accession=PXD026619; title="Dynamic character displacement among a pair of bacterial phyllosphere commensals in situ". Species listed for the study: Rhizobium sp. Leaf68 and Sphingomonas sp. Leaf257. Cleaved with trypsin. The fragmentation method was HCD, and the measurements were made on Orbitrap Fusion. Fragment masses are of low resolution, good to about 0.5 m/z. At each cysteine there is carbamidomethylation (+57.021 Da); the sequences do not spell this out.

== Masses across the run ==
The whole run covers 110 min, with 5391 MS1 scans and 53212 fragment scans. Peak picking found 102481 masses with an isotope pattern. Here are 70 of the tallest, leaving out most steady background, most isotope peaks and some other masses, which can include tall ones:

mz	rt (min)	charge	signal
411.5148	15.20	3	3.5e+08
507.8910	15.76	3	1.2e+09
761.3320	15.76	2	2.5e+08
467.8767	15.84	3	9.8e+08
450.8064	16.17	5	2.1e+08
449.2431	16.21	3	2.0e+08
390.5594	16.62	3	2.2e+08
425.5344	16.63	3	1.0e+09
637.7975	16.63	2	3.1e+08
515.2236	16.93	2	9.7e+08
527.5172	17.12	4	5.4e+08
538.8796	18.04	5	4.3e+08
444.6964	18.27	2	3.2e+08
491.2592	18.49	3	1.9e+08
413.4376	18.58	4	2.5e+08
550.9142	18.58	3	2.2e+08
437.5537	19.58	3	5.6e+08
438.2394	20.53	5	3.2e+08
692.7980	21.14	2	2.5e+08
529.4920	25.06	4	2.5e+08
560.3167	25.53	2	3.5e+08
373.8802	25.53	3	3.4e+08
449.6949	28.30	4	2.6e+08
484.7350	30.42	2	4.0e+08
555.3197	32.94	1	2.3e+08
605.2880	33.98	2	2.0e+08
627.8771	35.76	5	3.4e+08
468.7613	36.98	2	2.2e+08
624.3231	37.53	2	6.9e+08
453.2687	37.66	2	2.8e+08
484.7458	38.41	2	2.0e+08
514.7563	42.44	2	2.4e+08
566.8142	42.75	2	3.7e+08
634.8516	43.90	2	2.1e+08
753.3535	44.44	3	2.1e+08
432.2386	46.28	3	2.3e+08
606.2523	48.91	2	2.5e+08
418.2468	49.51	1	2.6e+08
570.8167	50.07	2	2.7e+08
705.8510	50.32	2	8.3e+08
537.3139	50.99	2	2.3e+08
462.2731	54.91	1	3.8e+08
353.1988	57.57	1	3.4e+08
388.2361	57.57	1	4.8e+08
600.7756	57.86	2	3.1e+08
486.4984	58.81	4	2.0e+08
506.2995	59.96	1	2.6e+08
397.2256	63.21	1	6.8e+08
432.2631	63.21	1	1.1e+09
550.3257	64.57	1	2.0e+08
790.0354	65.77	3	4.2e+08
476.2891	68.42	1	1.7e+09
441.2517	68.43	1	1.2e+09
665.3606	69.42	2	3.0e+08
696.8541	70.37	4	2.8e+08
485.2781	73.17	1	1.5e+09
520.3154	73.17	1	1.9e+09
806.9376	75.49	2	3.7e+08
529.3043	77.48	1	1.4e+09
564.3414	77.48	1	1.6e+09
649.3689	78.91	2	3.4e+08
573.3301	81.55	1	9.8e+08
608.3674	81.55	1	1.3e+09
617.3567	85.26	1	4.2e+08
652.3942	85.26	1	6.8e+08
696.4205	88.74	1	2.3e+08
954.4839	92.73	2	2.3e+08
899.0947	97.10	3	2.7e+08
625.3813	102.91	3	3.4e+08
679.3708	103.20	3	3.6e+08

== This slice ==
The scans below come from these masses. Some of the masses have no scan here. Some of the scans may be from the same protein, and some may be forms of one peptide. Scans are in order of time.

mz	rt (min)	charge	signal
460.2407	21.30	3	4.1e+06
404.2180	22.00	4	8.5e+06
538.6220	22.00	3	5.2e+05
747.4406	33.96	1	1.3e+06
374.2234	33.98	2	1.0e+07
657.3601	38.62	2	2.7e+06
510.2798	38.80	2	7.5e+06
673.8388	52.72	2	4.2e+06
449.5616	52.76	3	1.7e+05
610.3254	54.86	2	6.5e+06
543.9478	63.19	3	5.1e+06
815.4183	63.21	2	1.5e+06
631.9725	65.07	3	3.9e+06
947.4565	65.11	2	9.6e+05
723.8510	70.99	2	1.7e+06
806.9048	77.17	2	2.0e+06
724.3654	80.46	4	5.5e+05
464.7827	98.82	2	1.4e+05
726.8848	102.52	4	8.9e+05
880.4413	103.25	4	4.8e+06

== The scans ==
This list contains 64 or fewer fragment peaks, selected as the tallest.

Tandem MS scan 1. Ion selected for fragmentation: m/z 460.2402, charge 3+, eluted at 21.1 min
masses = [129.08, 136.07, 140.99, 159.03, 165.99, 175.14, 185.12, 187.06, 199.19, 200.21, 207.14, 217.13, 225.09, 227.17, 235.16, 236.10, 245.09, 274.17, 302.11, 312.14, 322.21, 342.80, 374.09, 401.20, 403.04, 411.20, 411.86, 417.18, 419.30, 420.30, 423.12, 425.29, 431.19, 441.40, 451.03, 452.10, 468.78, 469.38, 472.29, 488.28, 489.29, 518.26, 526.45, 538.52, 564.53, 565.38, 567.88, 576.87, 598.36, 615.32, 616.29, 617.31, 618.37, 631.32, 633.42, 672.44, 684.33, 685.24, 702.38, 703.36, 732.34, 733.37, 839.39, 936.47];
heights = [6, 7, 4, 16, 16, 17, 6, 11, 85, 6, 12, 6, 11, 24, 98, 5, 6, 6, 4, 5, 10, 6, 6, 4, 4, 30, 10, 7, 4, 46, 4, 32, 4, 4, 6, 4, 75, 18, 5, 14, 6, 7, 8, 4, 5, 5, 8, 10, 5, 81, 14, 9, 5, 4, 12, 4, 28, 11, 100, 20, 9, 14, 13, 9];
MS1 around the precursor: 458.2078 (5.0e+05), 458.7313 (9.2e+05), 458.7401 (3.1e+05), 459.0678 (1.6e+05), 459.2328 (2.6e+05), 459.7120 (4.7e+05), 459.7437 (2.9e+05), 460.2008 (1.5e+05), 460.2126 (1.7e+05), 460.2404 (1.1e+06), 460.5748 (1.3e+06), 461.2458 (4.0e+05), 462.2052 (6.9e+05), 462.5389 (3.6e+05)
Peak identities: 175.14: y1 +R, 518.26: y4 +SQQ, 615.32: y5 +P, 702.38: y6 +S, 839.39: y7 +H, 420.30: y7^2, 936.47: y8 +P, 468.78: y8^2, 526.45: y9^2 +D, 576.87: y10^2 +T, 633.42: y11^2 +L, 227.17: b2 +LL, 598.36: y5-NH3, 684.33: y6-H2O, 411.20: y7-H2O^2, 425.29: b4-H2O, 199.19: a2, 616.29: y5 isotope, 685.24: y6-H2O isotope, 703.36: y6 isotope
Candidate peptides:
1. LLTDPHSPSQQR: 99%
Source protein: M13 family metallopeptidase (N4G62_01310, A0ABU5LL59, Sphingomonas sanguinis)

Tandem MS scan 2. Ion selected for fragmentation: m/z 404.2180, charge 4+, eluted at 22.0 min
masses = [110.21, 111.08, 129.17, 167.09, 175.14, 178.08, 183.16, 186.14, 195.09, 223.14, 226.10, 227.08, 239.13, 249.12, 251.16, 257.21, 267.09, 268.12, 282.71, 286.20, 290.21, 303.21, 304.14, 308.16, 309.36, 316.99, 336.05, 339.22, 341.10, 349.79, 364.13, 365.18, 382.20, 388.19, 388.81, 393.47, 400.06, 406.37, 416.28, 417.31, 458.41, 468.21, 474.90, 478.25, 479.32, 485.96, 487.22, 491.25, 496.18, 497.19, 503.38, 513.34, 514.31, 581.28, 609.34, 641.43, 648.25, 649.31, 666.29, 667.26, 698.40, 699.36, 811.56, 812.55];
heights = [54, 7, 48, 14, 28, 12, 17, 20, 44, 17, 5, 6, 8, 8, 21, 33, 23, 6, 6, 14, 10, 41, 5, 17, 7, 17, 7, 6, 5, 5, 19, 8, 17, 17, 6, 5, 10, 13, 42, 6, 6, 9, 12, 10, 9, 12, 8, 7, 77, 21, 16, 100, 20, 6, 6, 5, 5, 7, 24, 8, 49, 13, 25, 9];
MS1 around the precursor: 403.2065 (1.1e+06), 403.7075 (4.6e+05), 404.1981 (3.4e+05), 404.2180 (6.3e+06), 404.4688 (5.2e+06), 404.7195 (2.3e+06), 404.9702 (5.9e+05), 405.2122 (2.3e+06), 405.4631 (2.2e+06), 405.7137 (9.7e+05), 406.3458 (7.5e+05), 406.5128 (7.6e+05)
Peak identities: 175.14: y1 +R, 303.21: y2 +Q, 416.28: y3 +I, 513.34: y4 +P, 257.21: y4^2, 641.43: y5 +K, 698.40: y6 +G, 349.79: y6^2, 811.56: y7 +L, 406.37: y7^2, 474.90: y8^2 +H, 316.99: y8^3, 503.38: y9^2 +G, 267.09: b2 +HE, 382.20: b3 +D, 496.18: b4 +N, 609.34: b5 +I, 666.29: b6 +G, 286.20: y2-NH3, 364.13: b3-H2O, 648.25: b6-H2O, 649.31: b6-NH3, 239.13: a2, 468.21: a4, 581.28: a5, 478.25: b9-H2O^2 or b4-H2O, 400.06: precursor-H2O^4, 110.21: imm H, 417.31: y3 isotope, 497.19: b4 isotope, 514.31: y4 isotope, 667.26: b6 isotope, 699.36: y6 isotope, 812.55: y7 isotope
Candidate peptides:
1. HEDNIGHLGKPIQR: 99%
Source protein: M13 family metallopeptidase (N4G62_01310, A0ABU5LL59, Sphingomonas sanguinis)

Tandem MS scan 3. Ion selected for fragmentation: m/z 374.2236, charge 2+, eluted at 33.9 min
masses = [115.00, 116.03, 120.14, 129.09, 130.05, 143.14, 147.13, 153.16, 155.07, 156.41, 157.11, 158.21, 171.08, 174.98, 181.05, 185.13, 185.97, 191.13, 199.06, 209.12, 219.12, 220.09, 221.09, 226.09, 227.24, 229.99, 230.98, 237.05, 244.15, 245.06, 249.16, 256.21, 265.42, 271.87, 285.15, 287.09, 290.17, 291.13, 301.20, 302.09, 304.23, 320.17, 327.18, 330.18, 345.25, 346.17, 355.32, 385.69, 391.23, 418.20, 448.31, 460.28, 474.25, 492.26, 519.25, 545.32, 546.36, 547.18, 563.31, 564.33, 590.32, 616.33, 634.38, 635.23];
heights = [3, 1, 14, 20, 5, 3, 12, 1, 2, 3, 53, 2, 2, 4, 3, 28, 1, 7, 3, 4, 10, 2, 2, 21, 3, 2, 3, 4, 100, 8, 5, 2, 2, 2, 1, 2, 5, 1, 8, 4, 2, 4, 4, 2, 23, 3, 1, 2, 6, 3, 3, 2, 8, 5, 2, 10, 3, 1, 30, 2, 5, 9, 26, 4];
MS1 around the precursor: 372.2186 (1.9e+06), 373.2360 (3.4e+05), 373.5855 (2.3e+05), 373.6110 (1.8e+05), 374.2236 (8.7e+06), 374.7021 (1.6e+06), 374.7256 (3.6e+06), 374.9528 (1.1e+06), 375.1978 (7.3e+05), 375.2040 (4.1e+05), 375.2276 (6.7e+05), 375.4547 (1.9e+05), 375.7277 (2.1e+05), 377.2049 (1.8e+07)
Peak identities: 147.13: y1 +K, 244.15: y2 +P, 345.25: y3 +T, 492.26: y4 +F, 563.31: y5 +A, 634.38: y6 +A, 185.13: b2 +LA, 256.21: b3 +A, 129.09: y1-H2O, 226.09: y2-H2O, 327.18: y3-H2O, 474.25: y4-H2O, 545.32: y5-H2O, 616.33: y6-H2O, 157.11: a2, 120.14: imm F, 564.33: y5 isotope, 635.23: y6 isotope
Candidate peptides:
1. LAAFTPK: 99%
Source protein: M13 family metallopeptidase (N4G62_01310, A0ABU5LL59, Sphingomonas sanguinis)

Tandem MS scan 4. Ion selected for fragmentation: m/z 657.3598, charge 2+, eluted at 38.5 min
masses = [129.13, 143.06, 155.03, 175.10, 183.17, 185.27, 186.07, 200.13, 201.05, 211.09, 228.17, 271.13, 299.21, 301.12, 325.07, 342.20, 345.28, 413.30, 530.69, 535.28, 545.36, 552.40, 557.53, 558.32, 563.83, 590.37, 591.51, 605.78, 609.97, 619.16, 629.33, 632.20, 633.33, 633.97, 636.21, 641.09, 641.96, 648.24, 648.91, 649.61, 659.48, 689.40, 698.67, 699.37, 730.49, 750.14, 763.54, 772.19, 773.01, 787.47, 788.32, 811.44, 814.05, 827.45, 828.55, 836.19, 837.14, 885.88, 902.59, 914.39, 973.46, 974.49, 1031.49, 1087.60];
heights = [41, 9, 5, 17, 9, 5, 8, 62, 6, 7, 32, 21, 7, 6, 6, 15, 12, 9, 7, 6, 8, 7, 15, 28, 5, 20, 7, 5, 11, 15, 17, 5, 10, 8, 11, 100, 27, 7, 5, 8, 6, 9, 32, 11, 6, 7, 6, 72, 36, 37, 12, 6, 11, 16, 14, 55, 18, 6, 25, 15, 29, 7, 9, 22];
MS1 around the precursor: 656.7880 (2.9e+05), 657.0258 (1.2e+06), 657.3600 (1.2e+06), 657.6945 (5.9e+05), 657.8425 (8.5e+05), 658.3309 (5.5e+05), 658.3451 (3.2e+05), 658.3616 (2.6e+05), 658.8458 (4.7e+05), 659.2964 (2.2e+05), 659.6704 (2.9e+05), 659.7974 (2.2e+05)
Peak identities: none
Candidate peptides: unidentified

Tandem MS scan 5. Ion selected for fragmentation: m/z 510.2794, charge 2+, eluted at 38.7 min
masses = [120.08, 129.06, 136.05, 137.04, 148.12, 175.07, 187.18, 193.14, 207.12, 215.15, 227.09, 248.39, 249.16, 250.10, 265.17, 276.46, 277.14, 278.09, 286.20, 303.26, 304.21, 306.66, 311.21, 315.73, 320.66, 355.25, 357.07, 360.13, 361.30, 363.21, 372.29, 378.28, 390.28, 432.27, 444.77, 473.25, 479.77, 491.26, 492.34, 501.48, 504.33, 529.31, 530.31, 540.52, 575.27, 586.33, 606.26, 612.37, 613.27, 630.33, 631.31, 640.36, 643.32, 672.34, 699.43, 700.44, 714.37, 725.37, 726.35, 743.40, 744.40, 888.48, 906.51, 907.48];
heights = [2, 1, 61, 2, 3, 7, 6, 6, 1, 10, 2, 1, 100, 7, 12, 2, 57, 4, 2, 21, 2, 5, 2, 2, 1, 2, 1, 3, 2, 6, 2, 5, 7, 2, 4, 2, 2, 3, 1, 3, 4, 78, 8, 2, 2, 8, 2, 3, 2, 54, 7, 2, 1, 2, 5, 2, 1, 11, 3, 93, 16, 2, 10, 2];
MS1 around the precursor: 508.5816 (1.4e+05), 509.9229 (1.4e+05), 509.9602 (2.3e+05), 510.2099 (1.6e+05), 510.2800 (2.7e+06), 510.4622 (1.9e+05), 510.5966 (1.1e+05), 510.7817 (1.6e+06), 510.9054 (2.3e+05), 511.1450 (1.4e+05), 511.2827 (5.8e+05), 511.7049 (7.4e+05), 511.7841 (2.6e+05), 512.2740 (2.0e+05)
Peak identities: 175.07: y1 +R, 303.26: y2 +Q, 432.27: y3 +E, 529.31: y4 +P, 265.17: y4^2, 630.33: y5 +T, 315.73: y5^2, 743.40: y6 +L, 906.51: y7 +Y, 277.14: b2 +LY, 390.28: b3 +L, 491.26: b4 +T, 612.37: y5-H2O, 725.37: y6-H2O, 699.43: b6-H2O, 249.16: a2, 501.48: precursor-H2O^2, 136.05: imm Y, 492.34: b4 isotope, 530.31: y4 isotope, 631.31: y5 isotope, 700.44: b6-H2O isotope, 744.40: y6 isotope, 907.48: y7 isotope
Candidate peptides:
1. LYLTPEQR: 99%
Source protein: M13 family metallopeptidase (N4G62_01310, A0ABU5LL59, Sphingomonas sanguinis)

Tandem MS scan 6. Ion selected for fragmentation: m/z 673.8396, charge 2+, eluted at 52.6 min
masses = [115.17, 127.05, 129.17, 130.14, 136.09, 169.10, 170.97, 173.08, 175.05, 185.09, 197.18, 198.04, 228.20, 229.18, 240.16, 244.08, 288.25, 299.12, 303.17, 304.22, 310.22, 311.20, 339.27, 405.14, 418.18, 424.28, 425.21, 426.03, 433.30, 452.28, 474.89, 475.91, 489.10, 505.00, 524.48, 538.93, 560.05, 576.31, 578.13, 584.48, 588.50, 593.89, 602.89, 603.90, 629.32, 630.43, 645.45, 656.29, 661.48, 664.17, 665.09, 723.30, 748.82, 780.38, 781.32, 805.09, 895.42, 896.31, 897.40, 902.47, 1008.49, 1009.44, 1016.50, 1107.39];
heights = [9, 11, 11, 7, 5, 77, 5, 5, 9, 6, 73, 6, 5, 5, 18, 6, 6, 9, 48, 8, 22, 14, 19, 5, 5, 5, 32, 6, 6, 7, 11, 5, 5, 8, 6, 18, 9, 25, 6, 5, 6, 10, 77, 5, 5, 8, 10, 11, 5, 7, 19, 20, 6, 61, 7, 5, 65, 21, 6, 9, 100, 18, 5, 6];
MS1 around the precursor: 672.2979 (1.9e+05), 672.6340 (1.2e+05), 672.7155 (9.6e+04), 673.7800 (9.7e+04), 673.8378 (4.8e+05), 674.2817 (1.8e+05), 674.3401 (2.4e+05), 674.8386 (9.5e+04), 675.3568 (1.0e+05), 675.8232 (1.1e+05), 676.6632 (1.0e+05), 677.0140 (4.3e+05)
Peak identities: 175.05: y1 +R, 303.17: y2 +Q, 418.18: y3 +D, 576.31: y5 +TG, 723.30: y6 +F, 780.38: y7 +G, 895.42: y8 +D, 1008.49: y9 +I, 505.00: y9^2, 602.89: y11^2 +PV, 240.16: b3 +AAP, 339.27: b4 +V, 452.28: b5 +I, 593.89: y11-H2O^2, 115.17: a2, 424.28: a5, 1016.50: a11, 665.09: precursor-H2O^2, 781.32: y7 isotope, 896.31: y8 isotope, 1009.44: y9 isotope
Candidate peptides:
1. AAPVIDGFTGDQR: 85%
2. AAPVLDGFTGDQR: 15%
Mass alone cannot separate the I and L versions.
Source protein: M13 family metallopeptidase (N4G62_01310, A0ABU5LL59, Sphingomonas sanguinis)

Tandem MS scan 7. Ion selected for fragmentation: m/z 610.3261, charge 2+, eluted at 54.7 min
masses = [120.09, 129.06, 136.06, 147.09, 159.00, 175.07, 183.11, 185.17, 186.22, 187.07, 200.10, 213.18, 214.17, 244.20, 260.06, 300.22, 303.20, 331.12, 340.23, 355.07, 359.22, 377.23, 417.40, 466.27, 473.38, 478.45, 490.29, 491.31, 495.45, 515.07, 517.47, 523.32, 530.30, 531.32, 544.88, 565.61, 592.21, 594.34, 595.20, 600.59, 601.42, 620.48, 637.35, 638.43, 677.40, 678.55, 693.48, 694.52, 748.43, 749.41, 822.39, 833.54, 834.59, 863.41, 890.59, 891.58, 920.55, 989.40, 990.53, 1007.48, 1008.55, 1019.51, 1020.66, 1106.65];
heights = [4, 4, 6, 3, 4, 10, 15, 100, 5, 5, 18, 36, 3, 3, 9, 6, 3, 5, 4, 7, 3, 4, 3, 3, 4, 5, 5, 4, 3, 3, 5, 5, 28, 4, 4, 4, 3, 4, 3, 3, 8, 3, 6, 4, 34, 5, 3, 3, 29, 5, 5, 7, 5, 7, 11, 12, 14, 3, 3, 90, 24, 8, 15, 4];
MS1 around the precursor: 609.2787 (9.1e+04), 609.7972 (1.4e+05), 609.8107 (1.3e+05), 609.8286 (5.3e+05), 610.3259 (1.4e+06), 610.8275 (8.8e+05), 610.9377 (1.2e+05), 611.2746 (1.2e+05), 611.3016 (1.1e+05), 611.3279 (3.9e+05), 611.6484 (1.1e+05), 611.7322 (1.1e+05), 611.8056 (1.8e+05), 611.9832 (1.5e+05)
Peak identities: 175.07: y1 +R, 359.22: y3 +AL, 473.38: y4 +N, 530.30: y5 +G, 677.40: y6 +F, 748.43: y7 +A, 863.41: y8 +D, 920.55: y9 +G, 1007.48: y10 +S, 1106.65: y11 +V, 213.18: b2 +IV, 300.22: b3 +S, 989.40: y10-H2O, 185.17: a2, 601.42: precursor-H2O^2, 120.09: imm F, 531.32: y5 isotope, 678.55: y6 isotope, 749.41: y7 isotope, 1008.55: y10 isotope
Candidate peptides:
1. IVSGDAFGNALR: 99%
Source protein: M13 family metallopeptidase (N4G62_01310, A0ABU5LL59, Sphingomonas sanguinis)

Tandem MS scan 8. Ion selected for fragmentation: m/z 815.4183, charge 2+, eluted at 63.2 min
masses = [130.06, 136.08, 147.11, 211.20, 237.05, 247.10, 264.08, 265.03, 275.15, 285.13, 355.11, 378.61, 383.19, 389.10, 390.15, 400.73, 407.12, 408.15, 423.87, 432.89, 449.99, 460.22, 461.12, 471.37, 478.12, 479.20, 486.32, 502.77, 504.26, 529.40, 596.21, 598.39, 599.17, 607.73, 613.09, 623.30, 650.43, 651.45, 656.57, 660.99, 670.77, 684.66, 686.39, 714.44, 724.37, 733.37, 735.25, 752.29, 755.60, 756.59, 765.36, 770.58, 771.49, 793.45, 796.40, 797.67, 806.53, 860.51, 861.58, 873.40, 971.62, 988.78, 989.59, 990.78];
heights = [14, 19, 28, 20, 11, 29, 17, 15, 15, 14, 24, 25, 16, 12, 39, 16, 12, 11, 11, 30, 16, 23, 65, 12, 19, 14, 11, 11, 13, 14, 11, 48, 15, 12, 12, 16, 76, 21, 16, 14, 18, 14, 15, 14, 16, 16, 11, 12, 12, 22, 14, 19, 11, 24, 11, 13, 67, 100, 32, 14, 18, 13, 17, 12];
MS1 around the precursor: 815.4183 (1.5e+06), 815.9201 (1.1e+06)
Peak identities: 147.11: y1 +K, 383.19: y3 +HV, 650.43: y6 +PGL, 860.51: y8 +PL, 989.59: y9 +E, 407.12: b3 +QYD, 478.12: b4 +A, 130.06: y1-NH3, 275.15: b2-NH3, 389.10: b3-H2O, 390.15: b3-NH3, 460.22: b4-H2O, 461.12: b4-NH3, 623.30: b5-H2O, 752.29: b6-H2O, 264.08: a2, 806.53: precursor-H2O^2, 136.08: imm Y, 651.45: y6 isotope, 861.58: y8 isotope, 990.78: y9 isotope
Candidate peptides:
1. QYDAYEPLPGLHVK: 90%
Source protein: M13 family metallopeptidase (N4G62_01310, A0ABU5LL59, Sphingomonas sanguinis)

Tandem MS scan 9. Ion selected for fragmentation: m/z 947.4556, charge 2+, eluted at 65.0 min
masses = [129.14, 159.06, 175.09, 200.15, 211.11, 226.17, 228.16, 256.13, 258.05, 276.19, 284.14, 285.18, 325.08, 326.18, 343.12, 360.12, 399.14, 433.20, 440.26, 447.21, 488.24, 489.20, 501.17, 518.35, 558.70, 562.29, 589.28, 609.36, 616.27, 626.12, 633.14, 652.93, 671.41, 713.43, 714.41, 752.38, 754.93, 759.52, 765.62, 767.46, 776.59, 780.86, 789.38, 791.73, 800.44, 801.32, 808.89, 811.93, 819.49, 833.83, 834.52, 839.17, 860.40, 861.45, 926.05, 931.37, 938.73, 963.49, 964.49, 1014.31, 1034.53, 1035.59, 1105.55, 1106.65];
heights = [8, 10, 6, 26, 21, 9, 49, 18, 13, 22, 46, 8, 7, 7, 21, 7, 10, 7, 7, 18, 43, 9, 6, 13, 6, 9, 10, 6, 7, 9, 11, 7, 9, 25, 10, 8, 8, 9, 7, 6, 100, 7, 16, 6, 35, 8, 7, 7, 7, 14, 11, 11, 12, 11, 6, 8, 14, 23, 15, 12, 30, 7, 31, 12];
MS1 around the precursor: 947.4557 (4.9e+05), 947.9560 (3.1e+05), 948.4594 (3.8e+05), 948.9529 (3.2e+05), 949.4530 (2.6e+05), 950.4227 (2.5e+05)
Peak identities: 276.19: y2 +EK, 488.24: y4 +PN(deam), 616.27: y5 +K, 713.43: y6 +P, 800.44: y7 +S, 963.49: y8 +Y, 1034.53: y9 +A, 1105.55: y10 +A, 776.59: y13^2 +PWY, 833.83: y14^2 +D, 228.16: b2 +NL, 343.12: b3 +D, 440.26: b4 +P, 789.38: b6 +WY, 860.40: b7 +A, 931.37: b8 +A, 752.38: b13^2, 129.14: y1-H2O, 767.46: y13-H2O^2, 211.11: b2-NH3, 325.08: b3-H2O, 326.18: b3-NH3, 609.36: b5-NH3, 200.15: a2, 938.73: precursor-H2O^2, 159.06: imm W, 489.20: y4 isotope, 714.41: y6 isotope, 801.32: y7 isotope, 964.49: y8 isotope, 1035.59: y9 isotope, 1106.65: y10 isotope
Candidate peptides:
1. NLDPWYAAYSPKPN(deam)EK: 98%
Source protein: M13 family metallopeptidase (N4G62_01310, A0ABU5LL59, Sphingomonas sanguinis)

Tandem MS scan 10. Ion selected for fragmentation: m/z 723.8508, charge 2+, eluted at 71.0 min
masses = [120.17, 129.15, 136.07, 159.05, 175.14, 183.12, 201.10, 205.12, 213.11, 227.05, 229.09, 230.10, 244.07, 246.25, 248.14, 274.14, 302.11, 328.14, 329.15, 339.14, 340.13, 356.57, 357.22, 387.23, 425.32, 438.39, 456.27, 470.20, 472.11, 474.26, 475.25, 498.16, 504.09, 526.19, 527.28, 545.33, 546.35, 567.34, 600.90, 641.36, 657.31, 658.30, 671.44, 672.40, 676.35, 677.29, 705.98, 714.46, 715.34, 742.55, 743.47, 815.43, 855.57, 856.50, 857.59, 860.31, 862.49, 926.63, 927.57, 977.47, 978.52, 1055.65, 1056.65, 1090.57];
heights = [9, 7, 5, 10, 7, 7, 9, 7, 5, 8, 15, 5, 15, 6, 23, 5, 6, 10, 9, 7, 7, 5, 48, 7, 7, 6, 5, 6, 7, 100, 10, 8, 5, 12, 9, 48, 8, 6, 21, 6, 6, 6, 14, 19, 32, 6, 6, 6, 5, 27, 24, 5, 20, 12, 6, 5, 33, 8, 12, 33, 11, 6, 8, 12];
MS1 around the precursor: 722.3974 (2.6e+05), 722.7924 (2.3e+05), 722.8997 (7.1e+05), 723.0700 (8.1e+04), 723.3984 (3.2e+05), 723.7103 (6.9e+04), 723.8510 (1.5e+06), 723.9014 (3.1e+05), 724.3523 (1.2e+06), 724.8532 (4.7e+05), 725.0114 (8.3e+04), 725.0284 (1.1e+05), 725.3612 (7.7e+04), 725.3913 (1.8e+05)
Peak identities: 248.14: y2 +TK, 474.26: y4 +PE, 545.33: y5 +A, 676.35: y6 +M, 862.49: y7 +W, 977.47: y8 +D, 1090.57: y9 +L, 229.09: b2 +ID, 357.22: b3 +Q, 470.20: b4 +L, 129.15: y1-H2O, 456.27: y4-H2O, 600.90: y10-H2O^2, 339.14: b3-H2O, 567.34: b5-H2O, 201.10: a2, 159.05: imm W, 475.25: y4 isotope, 546.35: y5 isotope, 677.29: y6 isotope, 978.52: y8 isotope
Candidate peptides:
1. IDQLDWMAPETK: 99%
Source protein: M13 family metallopeptidase (N4G62_01310, A0ABU5LL59, Sphingomonas sanguinis)

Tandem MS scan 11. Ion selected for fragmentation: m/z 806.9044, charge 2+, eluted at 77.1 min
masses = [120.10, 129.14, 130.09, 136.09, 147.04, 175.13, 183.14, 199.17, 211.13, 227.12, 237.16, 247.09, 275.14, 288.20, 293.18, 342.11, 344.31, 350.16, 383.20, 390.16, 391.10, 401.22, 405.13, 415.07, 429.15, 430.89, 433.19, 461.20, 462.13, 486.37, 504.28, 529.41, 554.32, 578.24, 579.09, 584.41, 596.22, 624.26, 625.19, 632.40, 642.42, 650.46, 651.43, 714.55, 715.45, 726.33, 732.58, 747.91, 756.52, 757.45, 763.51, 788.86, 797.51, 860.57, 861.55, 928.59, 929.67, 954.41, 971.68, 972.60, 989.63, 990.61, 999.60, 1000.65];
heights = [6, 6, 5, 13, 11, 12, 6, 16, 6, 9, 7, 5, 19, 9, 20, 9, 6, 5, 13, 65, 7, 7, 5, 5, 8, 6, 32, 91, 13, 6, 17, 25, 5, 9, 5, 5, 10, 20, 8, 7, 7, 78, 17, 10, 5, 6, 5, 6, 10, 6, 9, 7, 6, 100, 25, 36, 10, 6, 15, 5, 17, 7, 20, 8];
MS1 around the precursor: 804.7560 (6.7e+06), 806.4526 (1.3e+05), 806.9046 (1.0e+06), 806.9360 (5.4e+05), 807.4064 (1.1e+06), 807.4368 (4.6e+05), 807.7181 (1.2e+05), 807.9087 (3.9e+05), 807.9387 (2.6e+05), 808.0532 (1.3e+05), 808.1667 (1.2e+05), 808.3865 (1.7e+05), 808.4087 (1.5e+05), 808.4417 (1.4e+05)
Relative to scan 8, the neutral mass is about 17.03 Da lighter. Recurring here: scan 8's y1, y3, y6, y8 and y9. Shifted by that mass: that scan's b3 to 390.16, b4 to 461.20.
Peak identities: 147.04: y1 +K, 383.20: y3 +HV, 650.46: y6 +PGL, 763.51: y7 +L, 860.57: y8 +P, 430.89: y8^2, 989.63: y9 +E, 275.14: b2 +(pyro)-QY, 390.16: b3 +D, 461.20: b4 +A, 624.26: b5 +Y, 129.14: y1-H2O, 632.40: y6-H2O, 971.68: y9-H2O, 247.09: a2, 433.19: a4, 596.22: a5, 136.09: imm Y, 391.10: b3 isotope, 462.13: b4 isotope, 625.19: b5 isotope, 651.43: y6 isotope, 861.55: y8 isotope, 990.61: y9 isotope
Candidate peptides:
1. (pyro)-QYDAYEPLPGLHVK: 99%
Source protein: M13 family metallopeptidase (N4G62_01310, A0ABU5LL59, Sphingomonas sanguinis)

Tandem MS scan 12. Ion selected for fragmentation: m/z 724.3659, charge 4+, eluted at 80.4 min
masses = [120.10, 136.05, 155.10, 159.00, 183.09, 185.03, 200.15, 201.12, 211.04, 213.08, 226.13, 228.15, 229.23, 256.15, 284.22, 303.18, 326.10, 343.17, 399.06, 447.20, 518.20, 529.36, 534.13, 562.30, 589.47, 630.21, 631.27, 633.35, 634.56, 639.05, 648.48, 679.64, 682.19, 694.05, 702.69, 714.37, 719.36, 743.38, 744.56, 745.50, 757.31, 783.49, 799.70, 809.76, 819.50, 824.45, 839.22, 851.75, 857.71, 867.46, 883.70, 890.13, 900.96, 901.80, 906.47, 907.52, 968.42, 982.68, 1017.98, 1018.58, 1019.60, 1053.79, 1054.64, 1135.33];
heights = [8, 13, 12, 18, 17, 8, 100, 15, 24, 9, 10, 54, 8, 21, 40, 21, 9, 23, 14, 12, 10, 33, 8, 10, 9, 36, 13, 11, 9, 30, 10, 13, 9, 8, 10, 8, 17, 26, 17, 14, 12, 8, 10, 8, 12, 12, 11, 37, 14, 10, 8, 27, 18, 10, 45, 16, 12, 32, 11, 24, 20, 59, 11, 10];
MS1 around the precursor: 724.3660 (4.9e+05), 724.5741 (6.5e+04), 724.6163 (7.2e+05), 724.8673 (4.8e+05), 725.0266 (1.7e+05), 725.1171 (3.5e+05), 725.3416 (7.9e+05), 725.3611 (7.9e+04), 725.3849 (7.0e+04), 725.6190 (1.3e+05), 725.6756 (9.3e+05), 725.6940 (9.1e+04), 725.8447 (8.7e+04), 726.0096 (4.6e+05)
Compared with scan 5, the neutral mass is about 1874.89 Da heavier. Shared peaks include scan 5's y2, y4, y5, y6 and y7.
Peak identities: 303.18: y2 +QR, 529.36: y4 +PE, 630.21: y5 +T, 743.38: y6 +L, 906.47: y7 +Y, 1019.60: y8 +L, 639.05: y10^2 +EK, 857.71: y14^2, 900.96: y15^2 +S, 982.68: y16^2 +Y, 1017.98: y17^2 +A, 1053.79: y18^2 +A, 1135.33: y19^2 +Y, 757.31: y19^3, 851.75: y21^3 +PW, 228.15: b2 +NL, 343.17: b3 +D, 809.76: b14^2, 326.10: b3-NH3, 200.15: a2, 136.05: imm Y, 159.00: imm W, 631.27: y5 isotope, 907.52: y7 isotope
Candidate peptides:
1. NLDPWYAAYSPKPN(deam)EKLYLTPEQR: 90%
Source protein: M13 family metallopeptidase (N4G62_01310, A0ABU5LL59, Sphingomonas sanguinis)

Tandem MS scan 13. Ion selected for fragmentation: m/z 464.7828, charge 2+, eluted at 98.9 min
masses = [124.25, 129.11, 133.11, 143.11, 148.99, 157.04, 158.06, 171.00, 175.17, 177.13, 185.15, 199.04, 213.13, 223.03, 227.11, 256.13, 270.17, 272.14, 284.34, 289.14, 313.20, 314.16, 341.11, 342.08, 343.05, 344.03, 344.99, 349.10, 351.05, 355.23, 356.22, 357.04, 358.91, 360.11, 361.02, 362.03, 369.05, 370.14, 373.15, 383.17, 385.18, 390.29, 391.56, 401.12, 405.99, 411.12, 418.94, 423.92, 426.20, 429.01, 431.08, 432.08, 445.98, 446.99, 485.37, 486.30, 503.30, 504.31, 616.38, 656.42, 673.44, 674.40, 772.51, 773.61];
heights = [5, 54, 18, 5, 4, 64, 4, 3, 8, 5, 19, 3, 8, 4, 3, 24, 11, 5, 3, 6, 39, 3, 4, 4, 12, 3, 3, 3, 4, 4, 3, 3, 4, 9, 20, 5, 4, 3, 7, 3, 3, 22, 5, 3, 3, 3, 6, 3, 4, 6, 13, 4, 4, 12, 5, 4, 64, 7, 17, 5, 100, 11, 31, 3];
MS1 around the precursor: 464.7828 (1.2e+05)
Peak identities: 175.17: y1 +R, 503.30: y4 +AWA, 616.38: y5 +L, 772.51: y6 +R, 313.20: b2 +RR, 157.04: y1-H2O, 129.11: a1, 504.31: y4 isotope, 773.61: y6 isotope
Candidate peptides:
1. RRLAWAR: 65%
2. RVGLELGGK: 10%
More than one peptide fits the precursor and some of the fragments.

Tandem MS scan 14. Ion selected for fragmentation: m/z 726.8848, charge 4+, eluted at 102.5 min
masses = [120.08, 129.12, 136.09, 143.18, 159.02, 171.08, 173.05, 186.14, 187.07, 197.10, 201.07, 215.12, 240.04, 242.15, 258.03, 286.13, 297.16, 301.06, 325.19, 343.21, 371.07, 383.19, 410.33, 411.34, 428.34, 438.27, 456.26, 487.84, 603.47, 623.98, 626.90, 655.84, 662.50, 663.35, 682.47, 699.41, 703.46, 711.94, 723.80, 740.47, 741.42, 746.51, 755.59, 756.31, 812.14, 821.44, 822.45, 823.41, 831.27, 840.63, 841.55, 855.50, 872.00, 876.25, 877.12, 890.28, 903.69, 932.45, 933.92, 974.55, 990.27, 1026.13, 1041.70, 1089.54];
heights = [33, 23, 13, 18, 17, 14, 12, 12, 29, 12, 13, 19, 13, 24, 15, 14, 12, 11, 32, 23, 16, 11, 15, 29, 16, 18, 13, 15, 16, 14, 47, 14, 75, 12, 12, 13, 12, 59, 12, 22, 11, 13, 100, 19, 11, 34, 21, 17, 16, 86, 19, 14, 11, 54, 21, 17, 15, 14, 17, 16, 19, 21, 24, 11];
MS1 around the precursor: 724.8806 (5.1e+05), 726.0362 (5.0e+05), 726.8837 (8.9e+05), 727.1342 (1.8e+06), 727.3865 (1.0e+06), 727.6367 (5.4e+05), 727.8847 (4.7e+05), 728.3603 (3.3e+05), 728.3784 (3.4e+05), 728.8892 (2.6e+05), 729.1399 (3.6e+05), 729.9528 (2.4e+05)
Peak identities: 603.47: y6, 740.47: y7 +H, 974.55: y9 +AY, 487.84: y9^2, 1089.54: y10 +D, 626.90: y11^2 +Y, 662.50: y12^2 +A, 711.94: y13^2 +V, 755.59: y14^2 +S, 812.14: y15^2 +L, 840.63: y16^2 +G, 876.25: y17^2 +A, 932.45: y18^2 +L, 990.27: y19^2 +D, 129.12: b2 +GA, 242.15: b3 +L, 343.21: b4 +T, 456.26: b5 +L, 756.31: b8 +GEN, 855.50: b9 +V, 186.14: y2-H2O, 187.07: y2-NH3, 325.19: b4-H2O, 438.27: b5-H2O, 136.09: imm Y, 741.42: y7 isotope
Candidate peptides:
1. GALTLGENVADLAGLSVAYDAYHASLKGK: 99%
Source protein: M13 family metallopeptidase (N4G62_01310, A0ABU5LL59, Sphingomonas sanguinis)

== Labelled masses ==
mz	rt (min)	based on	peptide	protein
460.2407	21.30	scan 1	LLTDPHSPSQQR	M13 family metallopeptidase (A0ABU5LL59)
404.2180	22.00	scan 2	HEDNIGHLGKPIQR	M13 family metallopeptidase (A0ABU5LL59)
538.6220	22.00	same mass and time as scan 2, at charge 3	HEDNIGHLGKPIQR	M13 family metallopeptidase (A0ABU5LL59)
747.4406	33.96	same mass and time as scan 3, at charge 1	LAAFTPK	M13 family metallopeptidase (A0ABU5LL59)
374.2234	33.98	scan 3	LAAFTPK	M13 family metallopeptidase (A0ABU5LL59)
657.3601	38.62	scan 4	unassigned	-
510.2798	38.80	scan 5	LYLTPEQR	M13 family metallopeptidase (A0ABU5LL59)
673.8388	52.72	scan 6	AAPVIDGFTGDQR	M13 family metallopeptidase (A0ABU5LL59)
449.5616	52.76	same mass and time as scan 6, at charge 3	AAPVIDGFTGDQR	M13 family metallopeptidase (A0ABU5LL59)
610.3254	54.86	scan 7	IVSGDAFGNALR	M13 family metallopeptidase (A0ABU5LL59)
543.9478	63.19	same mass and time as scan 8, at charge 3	QYDAYEPLPGLHVK	M13 family metallopeptidase (A0ABU5LL59)
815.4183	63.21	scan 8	QYDAYEPLPGLHVK	M13 family metallopeptidase (A0ABU5LL59)
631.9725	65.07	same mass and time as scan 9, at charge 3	NLDPWYAAYSPKPN(deam)EK	M13 family metallopeptidase (A0ABU5LL59)
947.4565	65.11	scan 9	NLDPWYAAYSPKPN(deam)EK	M13 family metallopeptidase (A0ABU5LL59)
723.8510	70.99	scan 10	IDQLDWMAPETK	M13 family metallopeptidase (A0ABU5LL59)
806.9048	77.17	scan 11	(pyro)-QYDAYEPLPGLHVK	M13 family metallopeptidase (A0ABU5LL59)
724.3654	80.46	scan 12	NLDPWYAAYSPKPN(deam)EKLYLTPEQR	M13 family metallopeptidase (A0ABU5LL59)
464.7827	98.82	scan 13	RRLAWAR (uncertain)	-
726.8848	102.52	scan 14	GALTLGENVADLAGLSVAYDAYHASLKGK	M13 family metallopeptidase (A0ABU5LL59)
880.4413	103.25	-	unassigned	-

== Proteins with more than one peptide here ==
- Scans 1, 2, 3, 5, 6, 7, 8, 9, 10, 11, 12 and 14: 11 peptides of M13 family metallopeptidase (N4G62_01310, A0ABU5LL59, Sphingomonas sanguinis). These scans cover residues 392-403, 410-416, 431-442, 448-461, 554-609, 631-642 and 648-671 of its 675 residues.